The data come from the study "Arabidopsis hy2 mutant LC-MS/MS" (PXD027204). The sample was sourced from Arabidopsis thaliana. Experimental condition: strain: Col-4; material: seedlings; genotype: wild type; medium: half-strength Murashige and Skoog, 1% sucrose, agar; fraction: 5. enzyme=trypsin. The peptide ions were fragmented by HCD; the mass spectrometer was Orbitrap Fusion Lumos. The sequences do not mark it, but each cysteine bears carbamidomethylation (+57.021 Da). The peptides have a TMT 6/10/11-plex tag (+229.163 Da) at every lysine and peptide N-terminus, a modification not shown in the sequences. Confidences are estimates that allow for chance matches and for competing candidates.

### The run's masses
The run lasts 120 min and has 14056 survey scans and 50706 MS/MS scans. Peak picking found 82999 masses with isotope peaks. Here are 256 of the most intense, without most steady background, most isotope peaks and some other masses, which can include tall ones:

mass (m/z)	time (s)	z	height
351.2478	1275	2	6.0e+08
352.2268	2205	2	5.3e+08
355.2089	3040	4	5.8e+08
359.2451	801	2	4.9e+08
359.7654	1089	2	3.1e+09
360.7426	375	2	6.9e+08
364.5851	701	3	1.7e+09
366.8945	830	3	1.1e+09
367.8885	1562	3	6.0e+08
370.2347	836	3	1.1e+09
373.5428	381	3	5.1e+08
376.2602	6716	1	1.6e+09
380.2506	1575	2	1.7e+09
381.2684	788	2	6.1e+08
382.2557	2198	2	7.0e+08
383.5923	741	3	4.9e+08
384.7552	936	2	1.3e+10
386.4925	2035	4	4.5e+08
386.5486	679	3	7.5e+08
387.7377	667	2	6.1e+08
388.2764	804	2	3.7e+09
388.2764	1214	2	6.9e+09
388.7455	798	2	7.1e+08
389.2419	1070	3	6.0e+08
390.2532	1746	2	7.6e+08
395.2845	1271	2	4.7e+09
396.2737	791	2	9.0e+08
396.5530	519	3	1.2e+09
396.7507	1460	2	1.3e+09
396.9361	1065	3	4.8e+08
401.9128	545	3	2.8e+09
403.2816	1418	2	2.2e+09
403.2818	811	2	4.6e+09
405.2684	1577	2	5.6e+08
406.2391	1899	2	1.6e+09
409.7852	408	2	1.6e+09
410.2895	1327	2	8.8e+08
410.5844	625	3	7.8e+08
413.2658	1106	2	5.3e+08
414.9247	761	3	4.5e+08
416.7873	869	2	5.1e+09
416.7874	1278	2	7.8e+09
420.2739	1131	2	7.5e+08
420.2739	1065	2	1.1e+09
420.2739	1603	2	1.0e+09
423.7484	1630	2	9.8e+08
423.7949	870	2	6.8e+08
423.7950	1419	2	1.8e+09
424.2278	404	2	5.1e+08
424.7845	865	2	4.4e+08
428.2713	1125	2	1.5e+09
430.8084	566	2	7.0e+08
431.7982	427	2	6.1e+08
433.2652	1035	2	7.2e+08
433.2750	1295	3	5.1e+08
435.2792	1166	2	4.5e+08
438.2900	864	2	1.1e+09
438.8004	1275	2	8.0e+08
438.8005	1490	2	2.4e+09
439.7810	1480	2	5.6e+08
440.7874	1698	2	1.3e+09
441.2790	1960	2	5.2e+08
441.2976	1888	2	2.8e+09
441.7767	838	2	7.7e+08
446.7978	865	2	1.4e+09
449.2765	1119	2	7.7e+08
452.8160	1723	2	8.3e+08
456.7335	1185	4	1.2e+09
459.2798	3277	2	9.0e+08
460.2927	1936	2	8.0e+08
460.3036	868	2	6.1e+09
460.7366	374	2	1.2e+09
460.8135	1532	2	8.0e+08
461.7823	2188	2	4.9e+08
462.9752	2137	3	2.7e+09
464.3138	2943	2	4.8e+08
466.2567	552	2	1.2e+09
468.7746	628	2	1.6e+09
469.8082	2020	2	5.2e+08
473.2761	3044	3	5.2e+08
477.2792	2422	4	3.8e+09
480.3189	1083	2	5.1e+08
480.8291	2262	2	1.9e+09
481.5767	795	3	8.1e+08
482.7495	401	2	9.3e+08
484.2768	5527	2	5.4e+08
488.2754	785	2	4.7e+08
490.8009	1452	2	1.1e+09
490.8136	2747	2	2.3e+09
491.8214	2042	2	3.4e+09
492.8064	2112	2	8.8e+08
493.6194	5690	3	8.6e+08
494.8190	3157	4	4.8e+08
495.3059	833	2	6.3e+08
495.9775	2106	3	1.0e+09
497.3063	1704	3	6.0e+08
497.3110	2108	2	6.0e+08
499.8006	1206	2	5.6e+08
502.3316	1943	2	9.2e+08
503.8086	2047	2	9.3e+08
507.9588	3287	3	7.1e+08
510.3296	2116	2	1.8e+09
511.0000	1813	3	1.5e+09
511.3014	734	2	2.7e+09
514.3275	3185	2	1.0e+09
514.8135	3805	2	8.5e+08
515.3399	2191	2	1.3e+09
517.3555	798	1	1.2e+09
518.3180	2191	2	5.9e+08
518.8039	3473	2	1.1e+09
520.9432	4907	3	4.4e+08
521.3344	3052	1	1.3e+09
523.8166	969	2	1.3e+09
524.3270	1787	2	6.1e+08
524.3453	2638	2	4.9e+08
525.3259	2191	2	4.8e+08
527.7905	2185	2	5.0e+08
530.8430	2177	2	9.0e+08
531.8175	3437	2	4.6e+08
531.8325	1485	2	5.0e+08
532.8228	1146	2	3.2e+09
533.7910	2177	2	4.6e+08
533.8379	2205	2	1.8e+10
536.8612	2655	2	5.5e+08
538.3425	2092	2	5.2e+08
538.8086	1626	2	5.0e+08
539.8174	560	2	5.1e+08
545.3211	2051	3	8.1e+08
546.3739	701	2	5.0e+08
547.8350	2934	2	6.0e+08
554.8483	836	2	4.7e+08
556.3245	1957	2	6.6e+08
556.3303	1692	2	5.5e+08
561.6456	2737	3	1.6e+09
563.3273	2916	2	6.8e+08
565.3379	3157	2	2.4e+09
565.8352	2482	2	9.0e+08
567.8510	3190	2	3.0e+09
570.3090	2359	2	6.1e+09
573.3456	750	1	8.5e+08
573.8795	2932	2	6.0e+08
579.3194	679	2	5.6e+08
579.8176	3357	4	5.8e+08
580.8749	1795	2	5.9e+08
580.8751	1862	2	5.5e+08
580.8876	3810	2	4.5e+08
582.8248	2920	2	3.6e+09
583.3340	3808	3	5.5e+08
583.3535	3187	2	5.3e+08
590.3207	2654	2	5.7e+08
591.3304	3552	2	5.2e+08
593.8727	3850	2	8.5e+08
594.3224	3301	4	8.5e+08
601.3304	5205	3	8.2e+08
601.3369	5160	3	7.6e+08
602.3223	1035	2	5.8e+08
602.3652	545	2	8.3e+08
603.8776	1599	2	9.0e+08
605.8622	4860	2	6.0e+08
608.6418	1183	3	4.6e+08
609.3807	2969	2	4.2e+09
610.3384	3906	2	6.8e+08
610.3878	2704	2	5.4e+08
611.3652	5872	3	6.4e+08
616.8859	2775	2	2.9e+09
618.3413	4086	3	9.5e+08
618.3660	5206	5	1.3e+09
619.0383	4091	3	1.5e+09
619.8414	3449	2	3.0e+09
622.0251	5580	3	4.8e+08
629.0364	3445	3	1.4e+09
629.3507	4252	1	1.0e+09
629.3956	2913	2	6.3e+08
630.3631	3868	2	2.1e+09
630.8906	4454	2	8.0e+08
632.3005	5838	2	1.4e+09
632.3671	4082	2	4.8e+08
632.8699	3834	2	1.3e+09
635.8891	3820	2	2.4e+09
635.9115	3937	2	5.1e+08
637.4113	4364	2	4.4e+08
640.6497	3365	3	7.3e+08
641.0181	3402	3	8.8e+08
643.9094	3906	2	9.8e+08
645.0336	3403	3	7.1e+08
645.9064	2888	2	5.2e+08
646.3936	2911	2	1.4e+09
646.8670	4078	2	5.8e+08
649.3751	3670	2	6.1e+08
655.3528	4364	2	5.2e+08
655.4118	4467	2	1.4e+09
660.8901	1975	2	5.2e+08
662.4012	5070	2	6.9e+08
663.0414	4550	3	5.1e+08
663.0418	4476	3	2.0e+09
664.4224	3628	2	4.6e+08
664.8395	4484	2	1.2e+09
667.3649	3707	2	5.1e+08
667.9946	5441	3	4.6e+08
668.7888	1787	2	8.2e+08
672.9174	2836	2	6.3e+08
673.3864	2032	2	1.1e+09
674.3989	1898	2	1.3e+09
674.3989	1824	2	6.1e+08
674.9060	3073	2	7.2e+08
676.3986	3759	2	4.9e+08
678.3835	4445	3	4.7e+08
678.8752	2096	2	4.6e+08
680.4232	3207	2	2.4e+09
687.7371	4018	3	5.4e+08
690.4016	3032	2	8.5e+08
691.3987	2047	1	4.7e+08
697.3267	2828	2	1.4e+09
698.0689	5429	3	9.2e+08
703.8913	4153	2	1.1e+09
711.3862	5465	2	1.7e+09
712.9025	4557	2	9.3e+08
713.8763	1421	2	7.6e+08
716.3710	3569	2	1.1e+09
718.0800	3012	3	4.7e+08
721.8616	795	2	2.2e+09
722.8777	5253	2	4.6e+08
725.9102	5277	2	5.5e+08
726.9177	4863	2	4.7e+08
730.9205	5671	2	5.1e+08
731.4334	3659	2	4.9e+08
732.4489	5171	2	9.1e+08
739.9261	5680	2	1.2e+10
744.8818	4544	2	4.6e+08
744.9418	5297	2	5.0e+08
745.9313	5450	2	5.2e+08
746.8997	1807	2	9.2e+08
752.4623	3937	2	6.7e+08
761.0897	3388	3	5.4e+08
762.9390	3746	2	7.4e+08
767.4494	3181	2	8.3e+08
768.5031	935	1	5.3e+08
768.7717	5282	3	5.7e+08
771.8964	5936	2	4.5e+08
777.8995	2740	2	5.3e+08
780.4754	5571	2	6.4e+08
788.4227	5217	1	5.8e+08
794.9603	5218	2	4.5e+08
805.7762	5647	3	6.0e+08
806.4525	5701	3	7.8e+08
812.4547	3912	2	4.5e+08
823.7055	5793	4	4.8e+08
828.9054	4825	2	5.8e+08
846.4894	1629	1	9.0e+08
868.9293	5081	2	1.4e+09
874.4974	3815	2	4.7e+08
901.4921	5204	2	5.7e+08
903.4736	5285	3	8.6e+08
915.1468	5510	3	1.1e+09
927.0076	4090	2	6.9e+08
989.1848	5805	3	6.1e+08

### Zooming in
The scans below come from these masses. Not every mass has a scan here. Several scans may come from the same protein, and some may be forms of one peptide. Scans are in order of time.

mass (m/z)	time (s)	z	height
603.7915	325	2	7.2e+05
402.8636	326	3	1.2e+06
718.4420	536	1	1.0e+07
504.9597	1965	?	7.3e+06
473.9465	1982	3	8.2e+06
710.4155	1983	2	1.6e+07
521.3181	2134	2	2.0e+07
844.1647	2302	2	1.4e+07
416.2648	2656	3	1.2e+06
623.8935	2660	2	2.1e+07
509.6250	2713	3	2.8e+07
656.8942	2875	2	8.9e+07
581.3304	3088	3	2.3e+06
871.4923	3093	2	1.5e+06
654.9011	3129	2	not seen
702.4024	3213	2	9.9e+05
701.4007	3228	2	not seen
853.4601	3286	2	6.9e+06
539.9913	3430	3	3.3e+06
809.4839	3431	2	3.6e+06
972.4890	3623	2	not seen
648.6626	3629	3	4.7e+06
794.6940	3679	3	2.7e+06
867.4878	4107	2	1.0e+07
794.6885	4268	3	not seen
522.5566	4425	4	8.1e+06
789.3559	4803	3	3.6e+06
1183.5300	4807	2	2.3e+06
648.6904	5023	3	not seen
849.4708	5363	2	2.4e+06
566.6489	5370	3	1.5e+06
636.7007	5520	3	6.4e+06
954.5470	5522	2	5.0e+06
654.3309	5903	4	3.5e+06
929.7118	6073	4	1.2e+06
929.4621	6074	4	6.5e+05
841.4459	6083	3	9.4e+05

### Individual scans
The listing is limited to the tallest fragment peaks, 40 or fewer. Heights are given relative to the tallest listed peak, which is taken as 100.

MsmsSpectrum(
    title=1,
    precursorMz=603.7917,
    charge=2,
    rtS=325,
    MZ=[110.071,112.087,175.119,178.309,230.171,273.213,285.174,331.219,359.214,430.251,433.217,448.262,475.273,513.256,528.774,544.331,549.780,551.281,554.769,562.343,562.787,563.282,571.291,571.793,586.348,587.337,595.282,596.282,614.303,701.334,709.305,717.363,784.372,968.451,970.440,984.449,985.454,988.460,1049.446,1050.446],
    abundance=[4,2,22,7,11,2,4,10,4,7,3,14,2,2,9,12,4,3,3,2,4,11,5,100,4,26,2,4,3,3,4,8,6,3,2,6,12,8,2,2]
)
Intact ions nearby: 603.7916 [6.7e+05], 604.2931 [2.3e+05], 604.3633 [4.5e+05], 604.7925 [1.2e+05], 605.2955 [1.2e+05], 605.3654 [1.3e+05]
ID: EM(ox)STSHNR - 99%
Source protein: Ubiquitin-conjugating enzyme E2 variant 1D (UEV1D, Q9SVD7)
Interpreted peaks: precursor-CH4SO++ = 571.79; y1 = 175.12; whole tag = 230.17; a1 = 331.22; b5-CH4SO = 717.36; y7-CH4SO = 784.37; b1 = 359.21; imm(H) = 110.07; y6 = 701.33; y5 = 614.30; y4 = 513.26; precursor-NH3++ = 595.28; imm(R-NH3) = 112.09

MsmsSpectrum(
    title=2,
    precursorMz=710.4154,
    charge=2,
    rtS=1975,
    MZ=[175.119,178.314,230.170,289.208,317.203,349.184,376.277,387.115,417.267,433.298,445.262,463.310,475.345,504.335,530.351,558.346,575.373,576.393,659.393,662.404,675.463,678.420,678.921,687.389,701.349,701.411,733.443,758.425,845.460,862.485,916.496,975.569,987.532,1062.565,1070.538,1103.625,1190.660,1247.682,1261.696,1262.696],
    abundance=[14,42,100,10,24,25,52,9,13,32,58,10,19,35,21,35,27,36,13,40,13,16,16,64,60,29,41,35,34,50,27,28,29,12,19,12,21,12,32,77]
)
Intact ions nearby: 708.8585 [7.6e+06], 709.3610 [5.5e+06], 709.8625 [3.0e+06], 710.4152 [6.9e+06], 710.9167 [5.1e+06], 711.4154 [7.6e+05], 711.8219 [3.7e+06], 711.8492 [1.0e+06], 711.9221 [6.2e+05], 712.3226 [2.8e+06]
ID: SQLEASAAGK - 99%
Source protein: Probable ADP-ribosylation factor GTPase-activating protein AGD6 (AGD6, Q9M354)
Interpreted peaks: whole tag = 230.17; b4 = 687.39; b2 = 445.26; y1 = 376.28; y7 = 862.49; y6 = 733.44; y5 = 662.40; b3 = 558.35; y3 = 504.34; b5 = 758.43; b6 = 845.46; y2 = 433.30; precursor-H2O++ = 701.41; b8 = 987.53; y8 = 975.57; y4 = 575.37; b7 = 916.50; b1 = 317.20; a3 = 530.35; a4 = 659.39; a2 = 417.27; y9 = 1103.63; a1 = 289.21

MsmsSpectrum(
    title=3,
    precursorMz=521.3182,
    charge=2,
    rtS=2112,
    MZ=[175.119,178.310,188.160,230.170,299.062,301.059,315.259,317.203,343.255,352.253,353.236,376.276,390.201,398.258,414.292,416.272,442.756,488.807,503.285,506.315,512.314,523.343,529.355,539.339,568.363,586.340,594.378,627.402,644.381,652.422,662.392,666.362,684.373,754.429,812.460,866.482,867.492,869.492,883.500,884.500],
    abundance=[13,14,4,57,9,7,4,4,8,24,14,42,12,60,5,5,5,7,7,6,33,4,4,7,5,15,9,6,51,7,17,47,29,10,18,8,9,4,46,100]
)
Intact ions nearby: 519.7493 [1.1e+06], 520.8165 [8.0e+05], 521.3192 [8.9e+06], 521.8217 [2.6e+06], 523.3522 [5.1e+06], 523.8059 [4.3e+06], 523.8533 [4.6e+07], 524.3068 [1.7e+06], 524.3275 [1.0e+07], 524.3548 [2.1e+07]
ID: LENPALR - 75%
Source protein: Protease Do-like 2, chloroplastic (DEGP2, O82261), if the peptide is right
Interpreted peaks: whole tag = 230.17; b4-NH3 = 666.36; precursor-H2O++ = 512.31; b3 = 586.34; y1 = 175.12; b5 = 754.43; b1 = 343.26; a1 = 315.26

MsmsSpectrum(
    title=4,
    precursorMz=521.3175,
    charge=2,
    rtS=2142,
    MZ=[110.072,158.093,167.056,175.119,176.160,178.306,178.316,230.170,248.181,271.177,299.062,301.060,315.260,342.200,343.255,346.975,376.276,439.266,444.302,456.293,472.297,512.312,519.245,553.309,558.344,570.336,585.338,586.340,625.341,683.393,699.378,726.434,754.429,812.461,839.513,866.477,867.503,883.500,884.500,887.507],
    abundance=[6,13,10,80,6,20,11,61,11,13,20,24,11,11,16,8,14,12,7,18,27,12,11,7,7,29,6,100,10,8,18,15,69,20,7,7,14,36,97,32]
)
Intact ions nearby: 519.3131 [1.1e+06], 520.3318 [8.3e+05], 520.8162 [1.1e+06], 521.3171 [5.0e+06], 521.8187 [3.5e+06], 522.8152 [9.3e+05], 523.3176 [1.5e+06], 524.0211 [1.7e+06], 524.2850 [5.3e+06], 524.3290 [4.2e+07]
ID: LENPALR - 99%
Source protein: Protease Do-like 2, chloroplastic (DEGP2, O82261)
Interpreted peaks: b3 = 586.34; y1 = 175.12; b5 = 754.43; whole tag = 230.17; y5 = 570.34; b2 = 472.30; y6 = 699.38; y4 = 456.29; b1 = 343.26; a5 = 726.43; y2-NH3 = 271.18; y1-NH3 = 158.09; precursor-H2O++ = 512.31; y4-NH3 = 439.27; a1 = 315.26; b4 = 683.39; y5-NH3 = 553.31; a3 = 558.34; a2 = 444.30

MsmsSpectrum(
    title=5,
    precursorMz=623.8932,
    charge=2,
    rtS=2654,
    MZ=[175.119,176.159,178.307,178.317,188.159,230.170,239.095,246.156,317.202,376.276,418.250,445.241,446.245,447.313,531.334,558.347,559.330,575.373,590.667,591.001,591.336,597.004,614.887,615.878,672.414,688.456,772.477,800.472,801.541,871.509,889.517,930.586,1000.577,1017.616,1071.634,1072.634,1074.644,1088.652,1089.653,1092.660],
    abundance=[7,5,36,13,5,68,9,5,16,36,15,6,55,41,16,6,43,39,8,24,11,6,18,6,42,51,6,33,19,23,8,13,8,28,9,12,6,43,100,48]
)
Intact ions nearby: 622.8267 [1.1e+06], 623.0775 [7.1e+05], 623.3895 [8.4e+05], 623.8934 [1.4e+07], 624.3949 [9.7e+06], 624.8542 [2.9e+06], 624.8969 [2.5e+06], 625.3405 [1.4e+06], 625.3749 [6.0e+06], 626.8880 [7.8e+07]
ID: SEILQAK - 99%
Source protein: Nudix hydrolase 7 (NUDT7, Q9SU14)
Interpreted peaks: whole tag = 230.17; b2 = 446.25; y4 = 688.46; b3 = 559.33; b4 = 672.41; y2 = 447.31; y3 = 575.37; y1 = 376.28; b5 = 800.47; b6 = 871.51; y5 = 801.54; precursor-H2O++ = 614.89; a3 = 531.33; b1 = 317.20; a2 = 418.25; y6 = 930.59; a5 = 772.48; y3-NH3 = 558.35

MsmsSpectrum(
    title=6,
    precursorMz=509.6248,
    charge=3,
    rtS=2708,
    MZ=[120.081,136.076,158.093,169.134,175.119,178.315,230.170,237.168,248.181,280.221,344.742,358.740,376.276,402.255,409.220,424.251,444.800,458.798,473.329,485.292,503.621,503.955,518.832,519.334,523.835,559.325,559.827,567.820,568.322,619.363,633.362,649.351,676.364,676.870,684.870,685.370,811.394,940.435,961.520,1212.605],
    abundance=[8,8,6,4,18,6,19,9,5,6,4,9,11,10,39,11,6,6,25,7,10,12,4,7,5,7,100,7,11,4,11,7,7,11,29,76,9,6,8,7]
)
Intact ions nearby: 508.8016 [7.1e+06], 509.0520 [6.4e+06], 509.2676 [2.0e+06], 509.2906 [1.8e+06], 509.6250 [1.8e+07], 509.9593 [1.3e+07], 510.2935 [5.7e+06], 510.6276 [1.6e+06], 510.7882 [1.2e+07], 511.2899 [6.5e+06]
ID: KESLSDFSR - 99%
Source protein: Protease Do-like 2, chloroplastic (DEGP2, O82261)
Interpreted peaks: b6++ = 559.83; y3 = 409.22; whole tag = 230.17; y1 = 175.12; precursor-H2O+++ M+1 = 503.96; b7++ = 633.36; b3++ = 402.26; precursor-H2O+++ = 503.62; b2++ = 358.74; y7 = 811.39; imm(F) = 120.08; b4++ = 458.80; y1-NH3 = 158.09; y8 = 940.44

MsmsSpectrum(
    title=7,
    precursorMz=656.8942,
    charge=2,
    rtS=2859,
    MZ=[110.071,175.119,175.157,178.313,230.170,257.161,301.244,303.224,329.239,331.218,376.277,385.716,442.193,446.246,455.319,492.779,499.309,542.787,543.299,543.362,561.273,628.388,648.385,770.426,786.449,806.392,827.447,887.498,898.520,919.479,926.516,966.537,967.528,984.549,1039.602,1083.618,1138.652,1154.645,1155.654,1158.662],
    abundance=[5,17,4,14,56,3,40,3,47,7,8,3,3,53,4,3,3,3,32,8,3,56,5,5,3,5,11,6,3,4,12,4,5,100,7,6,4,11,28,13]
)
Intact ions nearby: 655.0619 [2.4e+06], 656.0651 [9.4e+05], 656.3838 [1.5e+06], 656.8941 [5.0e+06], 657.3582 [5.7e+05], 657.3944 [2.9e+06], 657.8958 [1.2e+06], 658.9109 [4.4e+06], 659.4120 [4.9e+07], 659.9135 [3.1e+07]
ID: VPTNEGVLVR - 99%
Source protein: Protease Do-like 2, chloroplastic (DEGP2, O82261)
Interpreted peaks: y9 = 984.55; whole tag = 230.17; b1 = 329.24; a1 = 301.24; y1 = 175.12; b7 = 926.52; b6 = 827.45; y5 = 543.36; b8 = 1039.60; y8 = 887.50; precursor-NH3++ = 648.39; b5 = 770.43; y9-NH3 = 967.53; y9-H2O = 966.54; y9++ = 492.78; a7 = 898.52; y2-NH3 = 257.16; int PTNE = 442.19; y7 = 786.45

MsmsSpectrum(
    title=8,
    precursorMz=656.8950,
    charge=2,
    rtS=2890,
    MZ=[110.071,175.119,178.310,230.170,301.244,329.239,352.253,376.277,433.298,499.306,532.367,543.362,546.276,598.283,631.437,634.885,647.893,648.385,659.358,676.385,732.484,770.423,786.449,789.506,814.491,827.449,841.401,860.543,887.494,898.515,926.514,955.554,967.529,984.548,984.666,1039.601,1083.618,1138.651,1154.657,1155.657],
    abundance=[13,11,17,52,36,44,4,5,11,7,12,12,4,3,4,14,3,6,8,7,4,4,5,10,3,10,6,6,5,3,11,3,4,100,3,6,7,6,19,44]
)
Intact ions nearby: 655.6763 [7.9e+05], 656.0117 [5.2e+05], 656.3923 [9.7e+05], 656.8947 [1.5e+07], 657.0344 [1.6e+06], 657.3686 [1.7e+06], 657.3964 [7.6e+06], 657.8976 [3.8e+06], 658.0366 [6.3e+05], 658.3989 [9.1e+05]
Same precursor as scan 7. The peaks in common include that scan's b6, b7, b8, y1, y5, y7, y8 and y9.
ID: VPTNEGVLVR - 99%
Source protein: Protease Do-like 2, chloroplastic (DEGP2, O82261)
Interpreted peaks: y9 = 984.55; whole tag = 230.17; b1 = 329.24; a1 = 301.24; y5 = 543.36; b7 = 926.51; y1 = 175.12; b6 = 827.45; b8 = 1039.60; precursor-NH3++ = 648.39; y7 = 786.45; y8 = 887.49; b5 = 770.42; y9-NH3 = 967.53; precursor-H2O++ = 647.89; a7 = 898.52; int PTNEGV = 598.28

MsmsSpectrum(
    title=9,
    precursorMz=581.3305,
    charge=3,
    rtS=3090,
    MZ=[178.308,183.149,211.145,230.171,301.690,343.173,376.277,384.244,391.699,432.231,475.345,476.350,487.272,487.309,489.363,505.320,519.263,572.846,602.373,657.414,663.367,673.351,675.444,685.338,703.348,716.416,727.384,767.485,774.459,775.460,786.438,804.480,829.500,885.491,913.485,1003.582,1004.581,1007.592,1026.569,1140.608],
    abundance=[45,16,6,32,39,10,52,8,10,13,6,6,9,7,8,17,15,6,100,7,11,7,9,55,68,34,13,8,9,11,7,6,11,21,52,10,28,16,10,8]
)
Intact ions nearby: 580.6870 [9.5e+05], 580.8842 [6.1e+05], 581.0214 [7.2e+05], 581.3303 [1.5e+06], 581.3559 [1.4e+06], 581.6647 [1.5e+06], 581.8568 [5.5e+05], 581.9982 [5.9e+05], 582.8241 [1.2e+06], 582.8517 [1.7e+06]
ID: SDSPSPILNPEK - 99%
Source protein: Protease Do-like 2, chloroplastic (DEGP2, O82261)
Interpreted peaks: y3 = 602.37; b5 = 703.35; b5-H2O = 685.34; b7 = 913.49; y1 = 376.28; y3++ = 301.69; y4 = 716.42; whole tag = 230.17; a7 = 885.49; y2 = 505.32; int PI-CO = 183.15; b3 = 519.26; b2 = 432.23; y5 = 829.50; b8 = 1026.57; b9 = 1140.61; y2-H2O = 487.31; int PI = 211.15

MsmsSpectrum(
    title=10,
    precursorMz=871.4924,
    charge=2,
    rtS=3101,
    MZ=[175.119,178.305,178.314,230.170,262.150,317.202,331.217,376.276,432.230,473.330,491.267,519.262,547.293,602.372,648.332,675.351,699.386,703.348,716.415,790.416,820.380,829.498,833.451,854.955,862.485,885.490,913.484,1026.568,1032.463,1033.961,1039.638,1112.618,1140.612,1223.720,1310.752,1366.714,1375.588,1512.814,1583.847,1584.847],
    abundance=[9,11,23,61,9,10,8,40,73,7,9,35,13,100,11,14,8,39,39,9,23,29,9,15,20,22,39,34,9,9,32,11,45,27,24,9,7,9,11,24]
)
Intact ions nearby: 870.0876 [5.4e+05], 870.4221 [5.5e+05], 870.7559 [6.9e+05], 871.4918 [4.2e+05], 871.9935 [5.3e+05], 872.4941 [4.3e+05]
The same neutral mass as scan 9, in a different charge state and at about the same time. The peaks in common include that scan's b5, b7, b8, b9, y1, y3, y4 and y5.
ID: SDSPSPILNPEK - 99%
Source protein: Protease Do-like 2, chloroplastic (DEGP2, O82261)
Interpreted peaks: y3 = 602.37; b2 = 432.23; whole tag = 230.17; b9 = 1140.61; y1 = 376.28; b7 = 913.48; y4 = 716.42; b5 = 703.35; b3 = 519.26; b8 = 1026.57; y7 = 1039.64; y5 = 829.50; y9 = 1223.72; y10 = 1310.75; a7 = 885.49; precursor-H2O++ = 862.49; a5 = 675.35; a9 = 1112.62; b1 = 317.20; a3 = 491.27; b11 = 1366.71; y4-NH3 = 699.39

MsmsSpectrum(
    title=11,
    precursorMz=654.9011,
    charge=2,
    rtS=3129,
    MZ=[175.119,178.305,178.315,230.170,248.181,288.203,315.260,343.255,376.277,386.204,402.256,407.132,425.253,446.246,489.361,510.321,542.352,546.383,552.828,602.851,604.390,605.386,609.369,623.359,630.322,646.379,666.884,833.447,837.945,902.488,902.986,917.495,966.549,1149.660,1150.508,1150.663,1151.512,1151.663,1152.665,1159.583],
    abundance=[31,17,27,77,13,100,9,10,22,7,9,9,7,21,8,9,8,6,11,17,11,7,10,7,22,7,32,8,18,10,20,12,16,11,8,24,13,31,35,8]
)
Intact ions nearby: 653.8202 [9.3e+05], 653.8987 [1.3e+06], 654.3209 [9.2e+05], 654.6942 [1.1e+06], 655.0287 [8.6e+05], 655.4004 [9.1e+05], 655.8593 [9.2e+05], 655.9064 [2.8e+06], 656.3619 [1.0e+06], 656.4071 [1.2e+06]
ID: IYEQGLK - 50%
Source protein: Putative 1-phosphatidylinositol-3-phosphate 5-kinase FAB1D (FAB1D, Q9XID0), if the peptide is right
Interpreted peaks: whole tag = 230.17; y1 = 376.28; y6 = 966.55; b1 = 343.26; a1 = 315.26; y2 = 489.36; y3 = 546.38

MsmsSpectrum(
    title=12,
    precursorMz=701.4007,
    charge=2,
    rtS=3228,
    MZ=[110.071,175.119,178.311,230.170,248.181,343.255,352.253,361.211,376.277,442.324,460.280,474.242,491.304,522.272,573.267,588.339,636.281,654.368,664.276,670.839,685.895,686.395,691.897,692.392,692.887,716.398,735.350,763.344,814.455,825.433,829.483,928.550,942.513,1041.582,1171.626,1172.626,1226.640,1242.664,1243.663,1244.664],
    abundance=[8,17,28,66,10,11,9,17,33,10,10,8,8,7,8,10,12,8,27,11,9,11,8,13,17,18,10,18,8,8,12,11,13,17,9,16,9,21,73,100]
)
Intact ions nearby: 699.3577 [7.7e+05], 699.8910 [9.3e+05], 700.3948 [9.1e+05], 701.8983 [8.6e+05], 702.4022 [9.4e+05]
ID: MVQQLVGGANR - 90%
Source protein: DEAD-box ATP-dependent RNA helicase 47, mitochondrial (RH47, Q8W4E1)
Interpreted peaks: whole tag = 230.17; b4 = 716.40; b1 = 361.21; y10 = 1041.58; precursor-NH3++ = 692.89; y1 = 175.12; y9 = 942.51; precursor-H2O++ = 692.39; b5 = 829.48; b6 = 928.55; y7 = 686.40; b2 = 460.28; b3 = 588.34; y5 = 474.24; y8 = 814.46

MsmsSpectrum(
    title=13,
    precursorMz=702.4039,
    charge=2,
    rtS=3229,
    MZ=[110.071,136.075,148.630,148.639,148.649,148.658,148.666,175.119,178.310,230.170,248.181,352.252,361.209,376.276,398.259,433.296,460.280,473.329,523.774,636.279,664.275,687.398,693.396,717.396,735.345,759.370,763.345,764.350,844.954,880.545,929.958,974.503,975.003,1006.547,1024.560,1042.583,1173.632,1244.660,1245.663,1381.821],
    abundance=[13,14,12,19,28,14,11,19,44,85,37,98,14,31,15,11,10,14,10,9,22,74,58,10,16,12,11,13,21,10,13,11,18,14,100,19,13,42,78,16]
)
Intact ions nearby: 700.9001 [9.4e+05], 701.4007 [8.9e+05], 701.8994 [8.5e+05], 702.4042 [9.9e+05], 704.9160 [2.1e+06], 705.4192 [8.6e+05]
ID: MVQQLVGGANR as its M+2 isotope - 30%
Source protein: DEAD-box ATP-dependent RNA helicase 47, mitochondrial (RH47, Q8W4E1), if the peptide is right
Interpreted peaks: y10-NH3 = 1024.56; whole tag = 230.17; y1 = 175.12; b8 = 1042.58; b1 = 361.21; b2 = 460.28

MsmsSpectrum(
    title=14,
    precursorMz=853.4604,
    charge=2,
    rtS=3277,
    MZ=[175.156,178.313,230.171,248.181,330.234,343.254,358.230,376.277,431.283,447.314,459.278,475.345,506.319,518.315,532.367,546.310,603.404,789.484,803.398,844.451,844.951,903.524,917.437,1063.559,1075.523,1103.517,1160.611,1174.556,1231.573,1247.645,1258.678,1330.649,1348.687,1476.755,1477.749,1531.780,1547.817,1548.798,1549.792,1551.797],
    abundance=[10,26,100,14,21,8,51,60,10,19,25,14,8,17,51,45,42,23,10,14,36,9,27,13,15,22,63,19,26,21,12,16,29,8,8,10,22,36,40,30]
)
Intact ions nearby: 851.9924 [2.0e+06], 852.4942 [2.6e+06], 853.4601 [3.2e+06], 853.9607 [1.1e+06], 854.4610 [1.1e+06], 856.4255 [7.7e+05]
ID: QTSPCNWAGVK - 99%
Source protein: Probable inactive receptor kinase At1g48480 (RKL1, Q9LP77)
Interpreted peaks: whole tag = 230.17; y8 = 1160.61; y1 = 376.28; y3 = 532.37; b1 = 358.23; b3 = 546.31; y4 = 603.40; precursor-NH3++ = 844.95; y10 = 1348.69; b6 = 917.44; b9 = 1231.57; b2 = 459.28; y5 = 789.48; b7 = 1103.52; y9 = 1247.65; a1 = 330.23; b8 = 1174.56; a3 = 518.32; b10 = 1330.65; a7 = 1075.52; precursor-H2O++ = 844.45; y2 = 475.35; y7 = 1063.56; a2 = 431.28; b5 = 803.40; y6 = 903.52

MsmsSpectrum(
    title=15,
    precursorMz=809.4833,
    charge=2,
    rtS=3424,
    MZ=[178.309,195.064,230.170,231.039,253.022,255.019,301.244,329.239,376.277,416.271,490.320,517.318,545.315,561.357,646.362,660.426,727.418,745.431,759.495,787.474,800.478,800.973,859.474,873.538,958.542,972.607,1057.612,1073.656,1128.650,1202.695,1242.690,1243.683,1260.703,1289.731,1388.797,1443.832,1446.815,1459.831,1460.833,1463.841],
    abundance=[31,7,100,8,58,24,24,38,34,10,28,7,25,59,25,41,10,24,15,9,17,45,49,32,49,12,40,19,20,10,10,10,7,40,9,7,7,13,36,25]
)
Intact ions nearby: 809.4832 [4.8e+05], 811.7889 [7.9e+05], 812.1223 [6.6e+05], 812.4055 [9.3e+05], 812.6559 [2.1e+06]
ID: VSETVNVVANK - 99%
Source protein: Probable ADP-ribosylation factor GTPase-activating protein AGD6 (AGD6, Q9M354)
Interpreted peaks: whole tag = 230.17; y3 = 561.36; b6 = 859.47; b7 = 958.54; precursor-NH3++ = 800.97; y4 = 660.43; b8 = 1057.61; y10 = 1289.73; b1 = 329.24; y1 = 376.28; y6 = 873.54; y2 = 490.32; b3 = 545.32; b4 = 646.36; b5 = 745.43; a1 = 301.24; b9 = 1128.65; y8 = 1073.66; precursor-H2O++ = 800.48; y5 = 759.50; y7 = 972.61; b2 = 416.27; b10 M+1 = 1243.68; y9 = 1202.70; b10 = 1242.69; b5-H2O = 727.42; a3 = 517.32

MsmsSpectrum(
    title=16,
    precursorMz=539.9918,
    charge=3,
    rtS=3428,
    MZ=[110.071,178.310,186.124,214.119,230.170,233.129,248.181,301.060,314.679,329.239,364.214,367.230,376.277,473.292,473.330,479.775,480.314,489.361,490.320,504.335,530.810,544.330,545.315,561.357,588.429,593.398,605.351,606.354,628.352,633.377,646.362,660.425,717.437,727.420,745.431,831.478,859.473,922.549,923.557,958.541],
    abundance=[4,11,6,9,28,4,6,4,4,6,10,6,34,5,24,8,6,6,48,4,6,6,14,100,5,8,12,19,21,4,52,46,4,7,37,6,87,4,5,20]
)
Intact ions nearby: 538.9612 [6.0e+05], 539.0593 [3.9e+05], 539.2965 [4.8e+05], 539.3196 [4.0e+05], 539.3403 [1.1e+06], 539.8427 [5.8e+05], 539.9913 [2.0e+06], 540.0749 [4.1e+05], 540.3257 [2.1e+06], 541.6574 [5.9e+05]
The same neutral mass as scan 15, in a different charge state and at about the same time. The peaks in common include scan 15's b4, b5, b6, b7, y1, y2, y3 and y4.
ID: VSETVNVVANK - 99%
Source protein: Probable ADP-ribosylation factor GTPase-activating protein AGD6 (AGD6, Q9M354)
Interpreted peaks: y3 = 561.36; b6 = 859.47; b4 = 646.36; y2 = 490.32; y4 = 660.43; b5 = 745.43; y1 = 376.28; whole tag = 230.17; b4-H2O = 628.35; b7 = 958.54; b3 = 545.32; int VN = 214.12; b5-H2O = 727.42; int VN-CO = 186.12; b1 = 329.24; y3-NH3 = 544.33; a6 = 831.48; y2-NH3 = 473.29; a5 = 717.44

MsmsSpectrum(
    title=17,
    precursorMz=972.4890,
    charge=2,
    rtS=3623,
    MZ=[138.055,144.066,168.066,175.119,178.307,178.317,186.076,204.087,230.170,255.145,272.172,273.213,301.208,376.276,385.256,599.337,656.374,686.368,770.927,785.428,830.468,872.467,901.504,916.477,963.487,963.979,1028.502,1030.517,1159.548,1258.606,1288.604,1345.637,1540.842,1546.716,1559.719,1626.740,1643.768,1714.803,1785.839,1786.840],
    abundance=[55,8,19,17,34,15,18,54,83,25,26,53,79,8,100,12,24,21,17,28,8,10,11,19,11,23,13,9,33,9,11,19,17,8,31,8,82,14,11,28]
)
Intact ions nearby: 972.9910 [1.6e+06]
ID: APSNSVMNEEGVDLPR - 99%
Source protein: Probable inactive receptor kinase At1g48480 (RKL1, Q9LP77)
Interpreted peaks: y3 = 385.26; whole tag = 230.17; y15 = 1643.77; b1 = 301.21; a1 = 273.21; b13 = 1559.72; y2 = 272.17; y2-NH3 = 255.15; y6 = 656.37; precursor-NH3++ = 963.98; b5 = 686.37; b7 = 916.48; b11 = 1345.64; y1 = 175.12; y9 = 1028.50; b4 = 599.34; b10 = 1288.60; precursor-H2O++ = 963.49; b8 = 1030.52; y11 = 1258.61; y15-NH3 = 1626.74; y14 = 1546.72

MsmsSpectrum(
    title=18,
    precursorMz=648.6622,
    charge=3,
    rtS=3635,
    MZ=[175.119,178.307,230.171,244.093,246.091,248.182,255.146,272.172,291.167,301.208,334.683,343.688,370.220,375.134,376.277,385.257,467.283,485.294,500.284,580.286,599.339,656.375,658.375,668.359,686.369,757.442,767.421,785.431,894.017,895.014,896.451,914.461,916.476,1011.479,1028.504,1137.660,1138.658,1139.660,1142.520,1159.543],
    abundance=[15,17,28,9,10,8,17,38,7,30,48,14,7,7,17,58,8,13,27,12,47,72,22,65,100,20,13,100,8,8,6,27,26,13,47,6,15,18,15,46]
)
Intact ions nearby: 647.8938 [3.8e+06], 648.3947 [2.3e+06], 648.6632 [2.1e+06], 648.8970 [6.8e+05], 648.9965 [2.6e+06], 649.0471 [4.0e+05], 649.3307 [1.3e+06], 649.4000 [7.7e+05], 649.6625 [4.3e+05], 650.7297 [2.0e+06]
The same neutral mass as scan 17, in a different charge state and at about the same time. Shared peaks include that scan's b4, b5, b7, y1, y2, y3, y6 and y9.
ID: APSNSVMNEEGVDLPR - 99%
Source protein: Probable inactive receptor kinase At1g48480 (RKL1, Q9LP77)
Interpreted peaks: b5 = 686.37; b6 = 785.43; y6 = 656.38; b5-H2O = 668.36; y3 = 385.26; b4 = 599.34; y9 = 1028.50; y2 = 272.17; b1 = 301.21; whole tag = 230.17; y8 = 914.46; y4 = 500.28; b7 = 916.48; a5 = 658.38; a6 = 757.44; y2-NH3 = 255.15; y1 = 175.12; b3 = 485.29; b6-H2O = 767.42; y9-NH3 = 1011.48; int MN = 246.09; int NE = 244.09; b3-H2O = 467.28; int MNE = 375.13; y8-H2O = 896.45

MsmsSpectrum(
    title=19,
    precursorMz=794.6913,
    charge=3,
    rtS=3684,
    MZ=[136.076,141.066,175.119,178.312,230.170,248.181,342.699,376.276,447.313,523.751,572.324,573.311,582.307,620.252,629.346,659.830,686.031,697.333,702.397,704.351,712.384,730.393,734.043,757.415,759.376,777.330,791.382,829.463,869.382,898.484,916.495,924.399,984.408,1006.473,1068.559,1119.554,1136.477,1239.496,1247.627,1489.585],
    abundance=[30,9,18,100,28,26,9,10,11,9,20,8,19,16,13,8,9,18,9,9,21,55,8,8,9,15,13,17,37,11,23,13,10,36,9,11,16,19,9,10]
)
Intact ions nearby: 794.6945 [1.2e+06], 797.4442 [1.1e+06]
ID: GIGDGTVSYGM(ox)DDGDDIYMR - 90%
Source protein: Ubiquitin-conjugating enzyme E2 variant 1D (UEV1D, Q9SVD7) (or a close relative)
Interpreted peaks: b6 = 730.39; y7 = 869.38; imm(Y) = 136.08; whole tag = 230.17; b8 = 916.50; b6-H2O = 712.38; b4 = 572.32; y4 = 582.31; y11-CH4SO = 1239.50; y5 = 697.33; y1 = 175.12; b7 = 829.46; b5 = 629.35; b8-H2O = 898.48; y8 = 984.41; y13-CH4SO = 1489.59; a6 = 702.40

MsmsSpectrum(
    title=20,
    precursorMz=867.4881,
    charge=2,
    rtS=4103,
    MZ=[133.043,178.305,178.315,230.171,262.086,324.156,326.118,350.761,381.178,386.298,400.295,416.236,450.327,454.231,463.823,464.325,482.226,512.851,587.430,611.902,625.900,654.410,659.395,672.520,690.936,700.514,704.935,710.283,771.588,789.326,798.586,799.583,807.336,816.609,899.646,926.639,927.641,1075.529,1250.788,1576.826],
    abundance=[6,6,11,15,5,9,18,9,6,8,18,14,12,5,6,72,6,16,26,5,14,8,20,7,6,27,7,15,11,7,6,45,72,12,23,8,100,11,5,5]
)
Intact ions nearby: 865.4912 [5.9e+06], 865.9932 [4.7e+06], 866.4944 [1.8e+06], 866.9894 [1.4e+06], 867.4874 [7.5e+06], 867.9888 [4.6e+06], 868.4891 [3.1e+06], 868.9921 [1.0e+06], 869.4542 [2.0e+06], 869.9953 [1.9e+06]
ID: KLVQPPEGTCF - 99%
Source protein: Ubiquitin-conjugating enzyme E2 variant 1D (UEV1D, Q9SVD7)
Interpreted peaks: b4 = 927.64; y7 = 807.34; b3 = 799.58; b2 = 700.51; b1 = 587.43; a4 = 899.65; y2 = 326.12; b5++ = 512.85; whole tag = 230.17; y6 = 710.28; b7++ = 625.90; a3 = 771.59; int PPE = 324.16; b8++ = 654.41; a2 = 672.52; y7-H2O = 789.33; b9++ = 704.94; int PPEGT = 482.23; imm(C(cam)) = 133.04; int PPEG = 381.18; b7 = 1250.79; int TC = 262.09

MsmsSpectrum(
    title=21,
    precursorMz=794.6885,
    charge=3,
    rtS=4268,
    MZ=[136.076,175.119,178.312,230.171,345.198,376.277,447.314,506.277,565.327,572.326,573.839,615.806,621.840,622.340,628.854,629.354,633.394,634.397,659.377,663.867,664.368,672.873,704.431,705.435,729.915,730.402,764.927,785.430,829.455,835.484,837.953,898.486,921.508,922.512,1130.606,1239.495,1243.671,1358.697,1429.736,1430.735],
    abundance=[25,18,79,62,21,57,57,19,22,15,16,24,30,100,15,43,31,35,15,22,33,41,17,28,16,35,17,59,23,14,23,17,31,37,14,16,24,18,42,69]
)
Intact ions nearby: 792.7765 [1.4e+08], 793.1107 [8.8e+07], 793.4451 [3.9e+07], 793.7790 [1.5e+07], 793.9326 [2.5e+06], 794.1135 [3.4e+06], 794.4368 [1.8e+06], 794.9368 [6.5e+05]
The same precursor as scan 19, but 10 min later. Recurring here: that scan's b4, b5, b6, b7 and y1.
ID: GIGDGTVSYGM(ox)DDGDDIYMR - 55% / GIGDGTVSYGMDDGDDIYM(ox)R - 35%
Too few site-determining ions to place the modification firmly.
Source protein: Ubiquitin-conjugating enzyme E2 variant 1D (UEV1D, Q9SVD7) (or a close relative)
Interpreted peaks for the leading candidate: whole tag = 230.17; b5 = 629.35; b6 = 730.40; imm(Y) = 136.08; b7 = 829.46; y1 = 175.12; b8-H2O = 898.49; y11-CH4SO = 1239.50; b4 = 572.33

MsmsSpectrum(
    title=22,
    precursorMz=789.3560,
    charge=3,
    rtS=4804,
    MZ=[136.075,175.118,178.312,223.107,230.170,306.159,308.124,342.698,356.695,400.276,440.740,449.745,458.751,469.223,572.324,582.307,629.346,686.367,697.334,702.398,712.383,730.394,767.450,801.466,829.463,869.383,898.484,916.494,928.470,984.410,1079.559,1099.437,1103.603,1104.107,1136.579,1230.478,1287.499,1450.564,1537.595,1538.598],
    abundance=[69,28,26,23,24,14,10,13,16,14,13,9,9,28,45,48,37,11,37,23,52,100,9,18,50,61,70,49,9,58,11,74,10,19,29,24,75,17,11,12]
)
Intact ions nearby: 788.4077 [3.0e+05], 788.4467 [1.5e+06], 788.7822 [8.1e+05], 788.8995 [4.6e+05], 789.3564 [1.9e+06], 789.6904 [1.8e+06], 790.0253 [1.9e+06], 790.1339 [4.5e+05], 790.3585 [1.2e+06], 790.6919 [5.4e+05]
Relative to scan 19, this peptide measures about 16.01 Da lighter. The peaks in common include scan 19's b6, b7, b8, y1, y4, y5, y7 and y8.
ID: GIGDGTVSYGMDDGDDIYMR - 99%
Source protein: Ubiquitin-conjugating enzyme E2 variant 1D (UEV1D, Q9SVD7) (or a close relative)
Interpreted peaks: b6 = 730.39; y11 = 1287.50; y9 = 1099.44; b8-H2O = 898.48; imm(Y) = 136.08; y7 = 869.38; y8 = 984.41; b6-H2O = 712.38; b7 = 829.46; b8 = 916.49; y4 = 582.31; b4 = 572.32; b5 = 629.35; y5 = 697.33; b10 = 1136.58; y1 = 175.12; y3 = 469.22; y10 = 1230.48; whole tag = 230.17; a6 = 702.40; a7 = 801.47; y12 = 1450.56; y2 = 306.16; b2 = 400.28; y13 M+1 = 1538.60; b9 = 1079.56; y13 = 1537.60; int SYG = 308.12

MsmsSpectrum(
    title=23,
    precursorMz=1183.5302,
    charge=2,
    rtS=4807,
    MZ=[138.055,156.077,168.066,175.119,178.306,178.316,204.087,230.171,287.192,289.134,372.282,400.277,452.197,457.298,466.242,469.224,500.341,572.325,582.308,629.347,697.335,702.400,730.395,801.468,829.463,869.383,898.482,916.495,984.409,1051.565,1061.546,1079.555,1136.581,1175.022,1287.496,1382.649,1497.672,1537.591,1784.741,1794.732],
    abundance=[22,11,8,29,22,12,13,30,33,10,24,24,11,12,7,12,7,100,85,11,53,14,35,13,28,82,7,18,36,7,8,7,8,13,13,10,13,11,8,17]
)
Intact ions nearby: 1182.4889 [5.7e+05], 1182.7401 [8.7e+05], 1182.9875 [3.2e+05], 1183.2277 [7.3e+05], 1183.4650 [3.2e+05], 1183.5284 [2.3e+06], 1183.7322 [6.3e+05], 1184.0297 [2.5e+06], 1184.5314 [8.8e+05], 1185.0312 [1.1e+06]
Same neutral mass as scan 22, in a different charge state and at about the same time. Shared peaks include scan 22's y1, y3, y4, y5, y7, y8, y11 and y13.
ID: GIGDGTVSYGMDDGDDIYMR - 99%
Source protein: Ubiquitin-conjugating enzyme E2 variant 1D (UEV1D, Q9SVD7) (or a close relative)
Interpreted peaks: b4 = 572.33; y4 = 582.31; y7 = 869.38; y5 = 697.34; y8 = 984.41; b6 = 730.40; b1 = 287.19; whole tag = 230.17; y1 = 175.12; b7 = 829.46; b2 = 400.28; a2 = 372.28; b8 = 916.50; y16 = 1794.73; a6 = 702.40; y11 = 1287.50; precursor-NH3++ = 1175.02; b13 = 1497.67; a7 = 801.47; b3 = 457.30; y3 = 469.22; b5 = 629.35; y13 = 1537.59; y3-NH3 = 452.20; b12 = 1382.65; y2-NH3 = 289.13; b10 = 1136.58; b16 = 1784.74; b9-H2O = 1061.55; b9 = 1079.56; a9 = 1051.57; b8-H2O = 898.48

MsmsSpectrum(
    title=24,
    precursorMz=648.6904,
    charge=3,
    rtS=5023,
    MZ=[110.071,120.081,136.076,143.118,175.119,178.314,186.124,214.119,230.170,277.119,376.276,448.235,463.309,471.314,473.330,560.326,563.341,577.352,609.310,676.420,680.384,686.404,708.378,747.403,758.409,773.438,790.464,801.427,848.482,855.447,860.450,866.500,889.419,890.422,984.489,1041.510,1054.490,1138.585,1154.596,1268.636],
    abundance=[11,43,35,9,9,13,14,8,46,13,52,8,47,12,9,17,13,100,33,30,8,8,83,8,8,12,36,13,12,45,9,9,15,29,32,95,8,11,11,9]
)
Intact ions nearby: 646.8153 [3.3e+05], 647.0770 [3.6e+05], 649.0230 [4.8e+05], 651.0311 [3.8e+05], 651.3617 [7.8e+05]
ID: YSEVFEGINVNSK - 99%
Source protein: Casein kinase II subunit alpha-1 (CKA1, Q08467)
Interpreted peaks: y3 = 577.35; b7 = 1041.51; b4 = 708.38; y1 = 376.28; y2 = 463.31; whole tag = 230.17; b5 = 855.45; imm(F) = 120.08; y5 = 790.46; imm(Y) = 136.08; b3 = 609.31; b6 = 984.49; y4 = 676.42; y3-NH3 = 560.33; int NV-CO = 186.12; int FE = 277.12; y5-NH3 = 773.44; b8 = 1154.60; b9 = 1268.64; a4 = 680.38; int NV = 214.12

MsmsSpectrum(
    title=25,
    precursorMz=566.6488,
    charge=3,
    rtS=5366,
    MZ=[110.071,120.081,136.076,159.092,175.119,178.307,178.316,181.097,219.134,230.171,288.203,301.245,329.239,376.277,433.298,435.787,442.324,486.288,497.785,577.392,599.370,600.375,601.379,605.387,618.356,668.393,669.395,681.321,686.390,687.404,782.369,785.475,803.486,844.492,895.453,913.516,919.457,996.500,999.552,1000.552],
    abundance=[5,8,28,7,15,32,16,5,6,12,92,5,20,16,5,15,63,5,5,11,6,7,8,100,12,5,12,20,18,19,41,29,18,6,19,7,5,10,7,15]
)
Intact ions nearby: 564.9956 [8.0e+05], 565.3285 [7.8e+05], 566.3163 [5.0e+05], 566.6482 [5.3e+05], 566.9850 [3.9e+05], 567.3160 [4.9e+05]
ID: VLYPTLTDYDIR - 99%
Source protein: Casein kinase II subunit alpha-1 (CKA1, Q08467) (or a close relative)
Interpreted peaks: b3 = 605.39; y2 = 288.20; b2 = 442.32; y6 = 782.37; b5-H2O = 785.48; imm(Y) = 136.08; y5 = 681.32; b1 = 329.24; y7 = 895.45; b5 = 803.49; y1 = 175.12; whole tag = 230.17; a3 = 577.39; y8 = 996.50; a1 = 301.25

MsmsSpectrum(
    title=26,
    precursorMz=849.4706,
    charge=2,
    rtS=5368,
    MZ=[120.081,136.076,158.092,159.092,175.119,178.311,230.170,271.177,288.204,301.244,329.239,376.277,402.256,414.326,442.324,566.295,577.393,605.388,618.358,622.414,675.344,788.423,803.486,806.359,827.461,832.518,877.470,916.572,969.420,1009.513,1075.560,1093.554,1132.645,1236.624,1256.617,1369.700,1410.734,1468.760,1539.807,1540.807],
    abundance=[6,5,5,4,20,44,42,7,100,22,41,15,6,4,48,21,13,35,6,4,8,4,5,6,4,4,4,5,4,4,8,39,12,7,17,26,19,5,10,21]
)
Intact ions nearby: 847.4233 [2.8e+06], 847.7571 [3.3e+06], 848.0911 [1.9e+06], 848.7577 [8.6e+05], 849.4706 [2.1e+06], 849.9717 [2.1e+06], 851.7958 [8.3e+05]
The same neutral mass as scan 25, at another charge and at about the same time. Shared peaks include that scan's b1, b2, b3, b5, y1 and y2.
ID: VLYPTLTDYDIR - 99%
Source protein: Casein kinase II subunit alpha-1 (CKA1, Q08467) (or a close relative)
Interpreted peaks: y2 = 288.20; b2 = 442.32; whole tag = 230.17; b1 = 329.24; y9 = 1093.55; b3 = 605.39; y11 = 1369.70; a1 = 301.24; y4 = 566.30; y1 = 175.12; b10 = 1410.73; y10 = 1256.62; a3 = 577.39; b8 = 1132.65; y2-NH3 = 271.18; imm(Y) = 136.08; b5 = 803.49; b6 = 916.57; y1-NH3 = 158.09; a2 = 414.33

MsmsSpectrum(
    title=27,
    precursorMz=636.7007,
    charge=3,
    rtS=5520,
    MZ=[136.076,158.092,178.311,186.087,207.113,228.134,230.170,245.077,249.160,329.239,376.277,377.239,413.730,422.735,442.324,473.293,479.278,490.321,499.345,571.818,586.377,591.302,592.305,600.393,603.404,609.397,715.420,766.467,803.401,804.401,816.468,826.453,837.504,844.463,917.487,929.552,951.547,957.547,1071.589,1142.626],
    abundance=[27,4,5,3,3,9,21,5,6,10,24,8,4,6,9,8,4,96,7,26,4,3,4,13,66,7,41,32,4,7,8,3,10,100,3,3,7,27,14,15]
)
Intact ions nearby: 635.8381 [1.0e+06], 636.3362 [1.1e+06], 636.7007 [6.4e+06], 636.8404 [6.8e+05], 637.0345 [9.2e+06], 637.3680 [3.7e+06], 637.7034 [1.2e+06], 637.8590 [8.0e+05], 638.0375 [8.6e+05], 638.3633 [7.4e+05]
ID: VLGTDELNAYLNK - 99%
Source protein: Casein kinase II subunit alpha-1 (CKA1, Q08467) (or a close relative)
Interpreted peaks: b6 = 844.46; y2 = 490.32; y3 = 603.40; b5 = 715.42; y4 = 766.47; imm(Y) = 136.08; b7 = 957.55; y1 = 376.28; whole tag = 230.17; b9 = 1142.63; b8 = 1071.59; b4 = 600.39; b1 = 329.24; y5 = 837.50; b2 = 442.32; int LN = 228.13; a6 = 816.47; y2-NH3 = 473.29; y6 = 951.55; b3 = 499.35; int DE = 245.08; int NA-CO = 158.09; y3-NH3 = 586.38; a7 = 929.55; int NA = 186.09; b6-H2O = 826.45

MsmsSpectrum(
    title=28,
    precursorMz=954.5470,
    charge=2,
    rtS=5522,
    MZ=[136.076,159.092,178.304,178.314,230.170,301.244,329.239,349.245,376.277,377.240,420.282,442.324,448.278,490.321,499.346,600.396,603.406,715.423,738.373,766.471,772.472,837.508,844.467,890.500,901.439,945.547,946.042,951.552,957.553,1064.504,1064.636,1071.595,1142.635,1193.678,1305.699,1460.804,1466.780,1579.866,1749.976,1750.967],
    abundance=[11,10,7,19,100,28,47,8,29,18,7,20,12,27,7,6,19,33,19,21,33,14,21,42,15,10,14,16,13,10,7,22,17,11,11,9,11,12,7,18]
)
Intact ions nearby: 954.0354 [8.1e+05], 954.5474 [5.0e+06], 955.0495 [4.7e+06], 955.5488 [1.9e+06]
The same neutral mass as scan 27, at another charge and at about the same time. Shared peaks include scan 27's b8, b9, y1, y2, y3, y4, y5 and y6.
ID: VLGTDELNAYLNK - 99%
Source protein: Casein kinase II subunit alpha-1 (CKA1, Q08467) (or a close relative)
Interpreted peaks: whole tag = 230.17; b1 = 329.24; b5 = 715.42; y1 = 376.28; a1 = 301.24; y2 = 490.32; b8 = 1071.60; b6 = 844.47; y4 = 766.47; b2 = 442.32; y3 = 603.41; b9 = 1142.64; y6 = 951.55; y5 = 837.51; precursor-NH3++ = 946.04; b7 = 957.55; y12 = 1579.87; imm(Y) = 136.08; b10 = 1305.70; y11 = 1466.78; y8 = 1193.68; precursor-H2O++ = 945.55; b3 = 499.35; y7 = 1064.64; b4 = 600.40

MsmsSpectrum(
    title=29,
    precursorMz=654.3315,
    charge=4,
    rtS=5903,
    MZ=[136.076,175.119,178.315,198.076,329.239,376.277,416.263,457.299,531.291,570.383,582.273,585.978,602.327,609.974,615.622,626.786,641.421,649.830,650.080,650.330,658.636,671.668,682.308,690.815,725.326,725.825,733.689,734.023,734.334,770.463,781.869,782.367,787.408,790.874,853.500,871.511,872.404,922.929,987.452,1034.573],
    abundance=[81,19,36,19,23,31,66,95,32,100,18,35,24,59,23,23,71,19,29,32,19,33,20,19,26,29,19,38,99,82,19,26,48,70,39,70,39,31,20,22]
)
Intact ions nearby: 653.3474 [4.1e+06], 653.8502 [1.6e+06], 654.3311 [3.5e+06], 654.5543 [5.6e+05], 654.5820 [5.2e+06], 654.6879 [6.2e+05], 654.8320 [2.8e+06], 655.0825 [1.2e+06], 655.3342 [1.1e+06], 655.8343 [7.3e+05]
ID: none found

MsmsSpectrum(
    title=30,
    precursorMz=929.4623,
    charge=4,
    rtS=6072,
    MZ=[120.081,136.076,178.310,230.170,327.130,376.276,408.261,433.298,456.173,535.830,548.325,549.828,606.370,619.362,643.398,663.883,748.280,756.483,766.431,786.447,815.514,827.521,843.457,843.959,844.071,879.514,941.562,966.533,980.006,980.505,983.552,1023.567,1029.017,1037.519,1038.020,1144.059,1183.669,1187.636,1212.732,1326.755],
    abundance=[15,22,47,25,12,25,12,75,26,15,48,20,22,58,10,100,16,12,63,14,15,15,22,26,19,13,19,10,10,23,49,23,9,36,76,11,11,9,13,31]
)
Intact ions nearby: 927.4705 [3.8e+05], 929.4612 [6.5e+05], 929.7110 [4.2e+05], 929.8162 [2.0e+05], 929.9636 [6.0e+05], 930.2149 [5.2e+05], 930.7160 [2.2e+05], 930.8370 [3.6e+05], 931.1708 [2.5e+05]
ID: KNNPWLDPFDSGEDPDNEYGSLFADGK - 99%
Source protein: Photosynthetic NDH subunit of subcomplex B 1, chloroplastic (PNSB1, Q9S9N6)
Interpreted peaks: b7++ = 663.88; b14++ M+1 = 1038.02; y2 = 433.30; y5 = 766.43; y4 = 619.36; y3 = 548.33; b14++ = 1037.52; b7 = 1326.76; int PDNE = 456.17; b10++ M+1 = 843.96; whole tag = 230.17; y1 = 376.28; y8 = 1023.57; b13++ M+1 = 980.51; b10++ = 843.46; imm(Y) = 136.08; b6++ = 606.37; b5++ = 549.83; b3 = 815.51; imm(F) = 120.08; y6 = 879.51; b3++ = 408.26; int PDN = 327.13; b13++ = 980.01

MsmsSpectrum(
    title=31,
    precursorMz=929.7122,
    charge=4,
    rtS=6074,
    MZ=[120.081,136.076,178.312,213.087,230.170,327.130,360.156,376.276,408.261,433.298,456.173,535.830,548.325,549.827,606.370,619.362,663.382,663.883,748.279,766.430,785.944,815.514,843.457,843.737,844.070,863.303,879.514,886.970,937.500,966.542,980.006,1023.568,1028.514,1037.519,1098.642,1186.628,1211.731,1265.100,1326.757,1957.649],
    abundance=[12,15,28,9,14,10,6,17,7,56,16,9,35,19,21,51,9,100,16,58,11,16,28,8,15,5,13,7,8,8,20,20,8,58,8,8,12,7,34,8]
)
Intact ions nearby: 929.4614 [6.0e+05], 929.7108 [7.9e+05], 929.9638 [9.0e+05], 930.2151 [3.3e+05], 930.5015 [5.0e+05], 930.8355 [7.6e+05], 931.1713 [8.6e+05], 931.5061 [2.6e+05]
ID: KNNPWLDPFDSGEDPDNEYGSLFADGK as its M+1 isotope - 99%
Source protein: Photosynthetic NDH subunit of subcomplex B 1, chloroplastic (PNSB1, Q9S9N6)
Interpreted peaks: b7++ = 663.88; y5 = 766.43; b14++ = 1037.52; y2 = 433.30; y4 = 619.36; y3 = 548.33; b7 = 1326.76; b10++ = 843.46; b6++ = 606.37; y8 = 1023.57; b13++ = 980.01; b5++ = 549.83; y1 = 376.28; int PDNE = 456.17; b3 = 815.51; imm(Y) = 136.08; whole tag = 230.17; y6 = 879.51; b6 = 1211.73; imm(F) = 120.08; b9++ = 785.94; int PDN = 327.13; int DP = 213.09; b5 = 1098.64; b14-H2O++ = 1028.51; y9 = 1186.63; y7 = 966.54; b18++ = 1265.10; b3++ = 408.26; b11++ = 886.97; int DPF = 360.16

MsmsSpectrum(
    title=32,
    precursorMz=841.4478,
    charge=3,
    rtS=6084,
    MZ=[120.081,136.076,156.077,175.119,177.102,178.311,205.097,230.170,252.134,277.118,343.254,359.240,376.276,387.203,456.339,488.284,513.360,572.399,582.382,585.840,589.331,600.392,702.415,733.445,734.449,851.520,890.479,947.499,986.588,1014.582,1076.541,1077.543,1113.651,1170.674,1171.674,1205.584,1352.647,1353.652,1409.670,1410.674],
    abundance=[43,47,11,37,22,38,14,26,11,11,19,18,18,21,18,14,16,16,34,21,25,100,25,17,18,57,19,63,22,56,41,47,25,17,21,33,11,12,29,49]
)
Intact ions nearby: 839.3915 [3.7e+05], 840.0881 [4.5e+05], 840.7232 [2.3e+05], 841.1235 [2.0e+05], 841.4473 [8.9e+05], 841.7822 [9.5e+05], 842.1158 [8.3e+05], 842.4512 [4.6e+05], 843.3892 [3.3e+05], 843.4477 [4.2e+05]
ID: LIGSPPGYVGFEEGGMLTEAIR - 99%
Source protein: Chaperone protein ClpD, chloroplastic (CLPD, P42762)
Interpreted peaks: b4 = 600.39; y9 = 947.50; b7 = 851.52; b8 = 1014.58; y13 M+1 = 1410.67; y10 M+1 = 1077.54; imm(Y) = 136.08; imm(F) = 120.08; y10 = 1076.54; y1 = 175.12; b4-H2O = 582.38; y11 = 1205.58; y13 = 1409.67; whole tag = 230.17; y5 = 589.33; y6 = 702.42; b9 = 1113.65; a8 = 986.59; int GF-CO = 177.10; b10 M+1 = 1171.67; y8 = 890.48; b1 = 343.25; b2 = 456.34; y3 = 359.24; b10 = 1170.67; a4 = 572.40; b3 = 513.36; int GF = 205.10; y4 = 488.28; y12 M+1 = 1353.65; int FE = 277.12; int PPG = 252.13; y12 = 1352.65

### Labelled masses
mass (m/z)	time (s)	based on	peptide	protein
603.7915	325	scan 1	EM(ox)STSHNR	UEV1D
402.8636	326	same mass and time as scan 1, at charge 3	EM(ox)STSHNR	UEV1D
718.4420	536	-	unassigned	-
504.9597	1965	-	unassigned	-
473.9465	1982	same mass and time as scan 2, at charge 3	SQLEASAAGK	AGD6
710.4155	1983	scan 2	SQLEASAAGK	AGD6
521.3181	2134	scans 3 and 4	LENPALR	DEGP2
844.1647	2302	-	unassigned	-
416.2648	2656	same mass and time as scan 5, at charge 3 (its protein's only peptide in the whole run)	SEILQAK	NUDT7 (rests on one peptide)
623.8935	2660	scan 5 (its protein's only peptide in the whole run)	SEILQAK	NUDT7 (rests on one peptide)
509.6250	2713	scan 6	KESLSDFSR	DEGP2
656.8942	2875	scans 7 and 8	VPTNEGVLVR	DEGP2
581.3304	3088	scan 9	SDSPSPILNPEK	DEGP2
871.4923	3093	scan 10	SDSPSPILNPEK	DEGP2
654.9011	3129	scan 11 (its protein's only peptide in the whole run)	IYEQGLK (uncertain)	FAB1D, if the peptide is right (rests on one peptide)
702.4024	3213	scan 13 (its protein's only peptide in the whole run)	MVQQLVGGANR as its M+2 isotope (only a guess)	RH47, if the peptide is right (rests on one peptide)
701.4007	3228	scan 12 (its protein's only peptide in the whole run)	MVQQLVGGANR	RH47 (rests on one peptide)
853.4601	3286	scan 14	QTSPCNWAGVK	RKL1
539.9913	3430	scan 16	VSETVNVVANK	AGD6
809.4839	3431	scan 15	VSETVNVVANK	AGD6
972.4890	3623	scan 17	APSNSVMNEEGVDLPR	RKL1
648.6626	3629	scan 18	APSNSVMNEEGVDLPR	RKL1
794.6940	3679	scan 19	GIGDGTVSYGM(ox)DDGDDIYMR	UEV1D (or a close relative)
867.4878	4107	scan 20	KLVQPPEGTCF	UEV1D
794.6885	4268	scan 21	GIGDGTVSYGM(ox)DDGDDIYMR (site uncertain)	UEV1D (or a close relative)
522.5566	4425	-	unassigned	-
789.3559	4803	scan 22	GIGDGTVSYGMDDGDDIYMR	UEV1D (or a close relative)
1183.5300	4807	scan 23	GIGDGTVSYGMDDGDDIYMR	UEV1D (or a close relative)
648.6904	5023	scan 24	YSEVFEGINVNSK	CKA1
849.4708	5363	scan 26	VLYPTLTDYDIR	CKA1 (or a close relative)
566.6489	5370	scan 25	VLYPTLTDYDIR	CKA1 (or a close relative)
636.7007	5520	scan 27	VLGTDELNAYLNK	CKA1 (or a close relative)
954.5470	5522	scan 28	VLGTDELNAYLNK	CKA1 (or a close relative)
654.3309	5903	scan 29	unassigned	-
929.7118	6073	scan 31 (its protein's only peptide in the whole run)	KNNPWLDPFDSGEDPDNEYGSLFADGK as its M+1 isotope	PNSB1 (rests on one peptide)
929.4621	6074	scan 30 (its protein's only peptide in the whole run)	KNNPWLDPFDSGEDPDNEYGSLFADGK	PNSB1 (rests on one peptide)
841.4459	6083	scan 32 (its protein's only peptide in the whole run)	LIGSPPGYVGFEEGGMLTEAIR	CLPD (rests on one peptide)

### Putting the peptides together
- Scans 1, 19, 20, 21, 22 and 23: 3 peptides of Ubiquitin-conjugating enzyme E2 variant 1D (UEV1D, Q9SVD7). These scans cover residues 28-47 and 128-146 of its 146 residues. 1 of the peptides could also come from a close relative.
- Scans 2, 15 and 16: 2 peptides of Probable ADP-ribosylation factor GTPase-activating protein AGD6 (AGD6, Q9M354). These scans cover residues 196-205 and 296-306 of its 459 residues.
- Scans 4, 6, 7, 8, 9 and 10: 4 peptides of Protease Do-like 2, chloroplastic (DEGP2, O82261). These scans cover residues 51-62, 92-100, 330-336 and 341-350 of its 607 residues. Scan 3 may belong here too.
- Scans 14, 17 and 18: 2 peptides of Probable inactive receptor kinase At1g48480 (RKL1, Q9LP77). These scans cover residues 58-68 and 566-581 of its 655 residues.
- Scans 24, 25, 26, 27 and 28: 3 peptides of Casein kinase II subunit alpha-1 (CKA1, Q08467). These scans cover residues 121-133, 194-205 and 319-331 of its 409 residues. 2 of the peptides could also come from a close relative.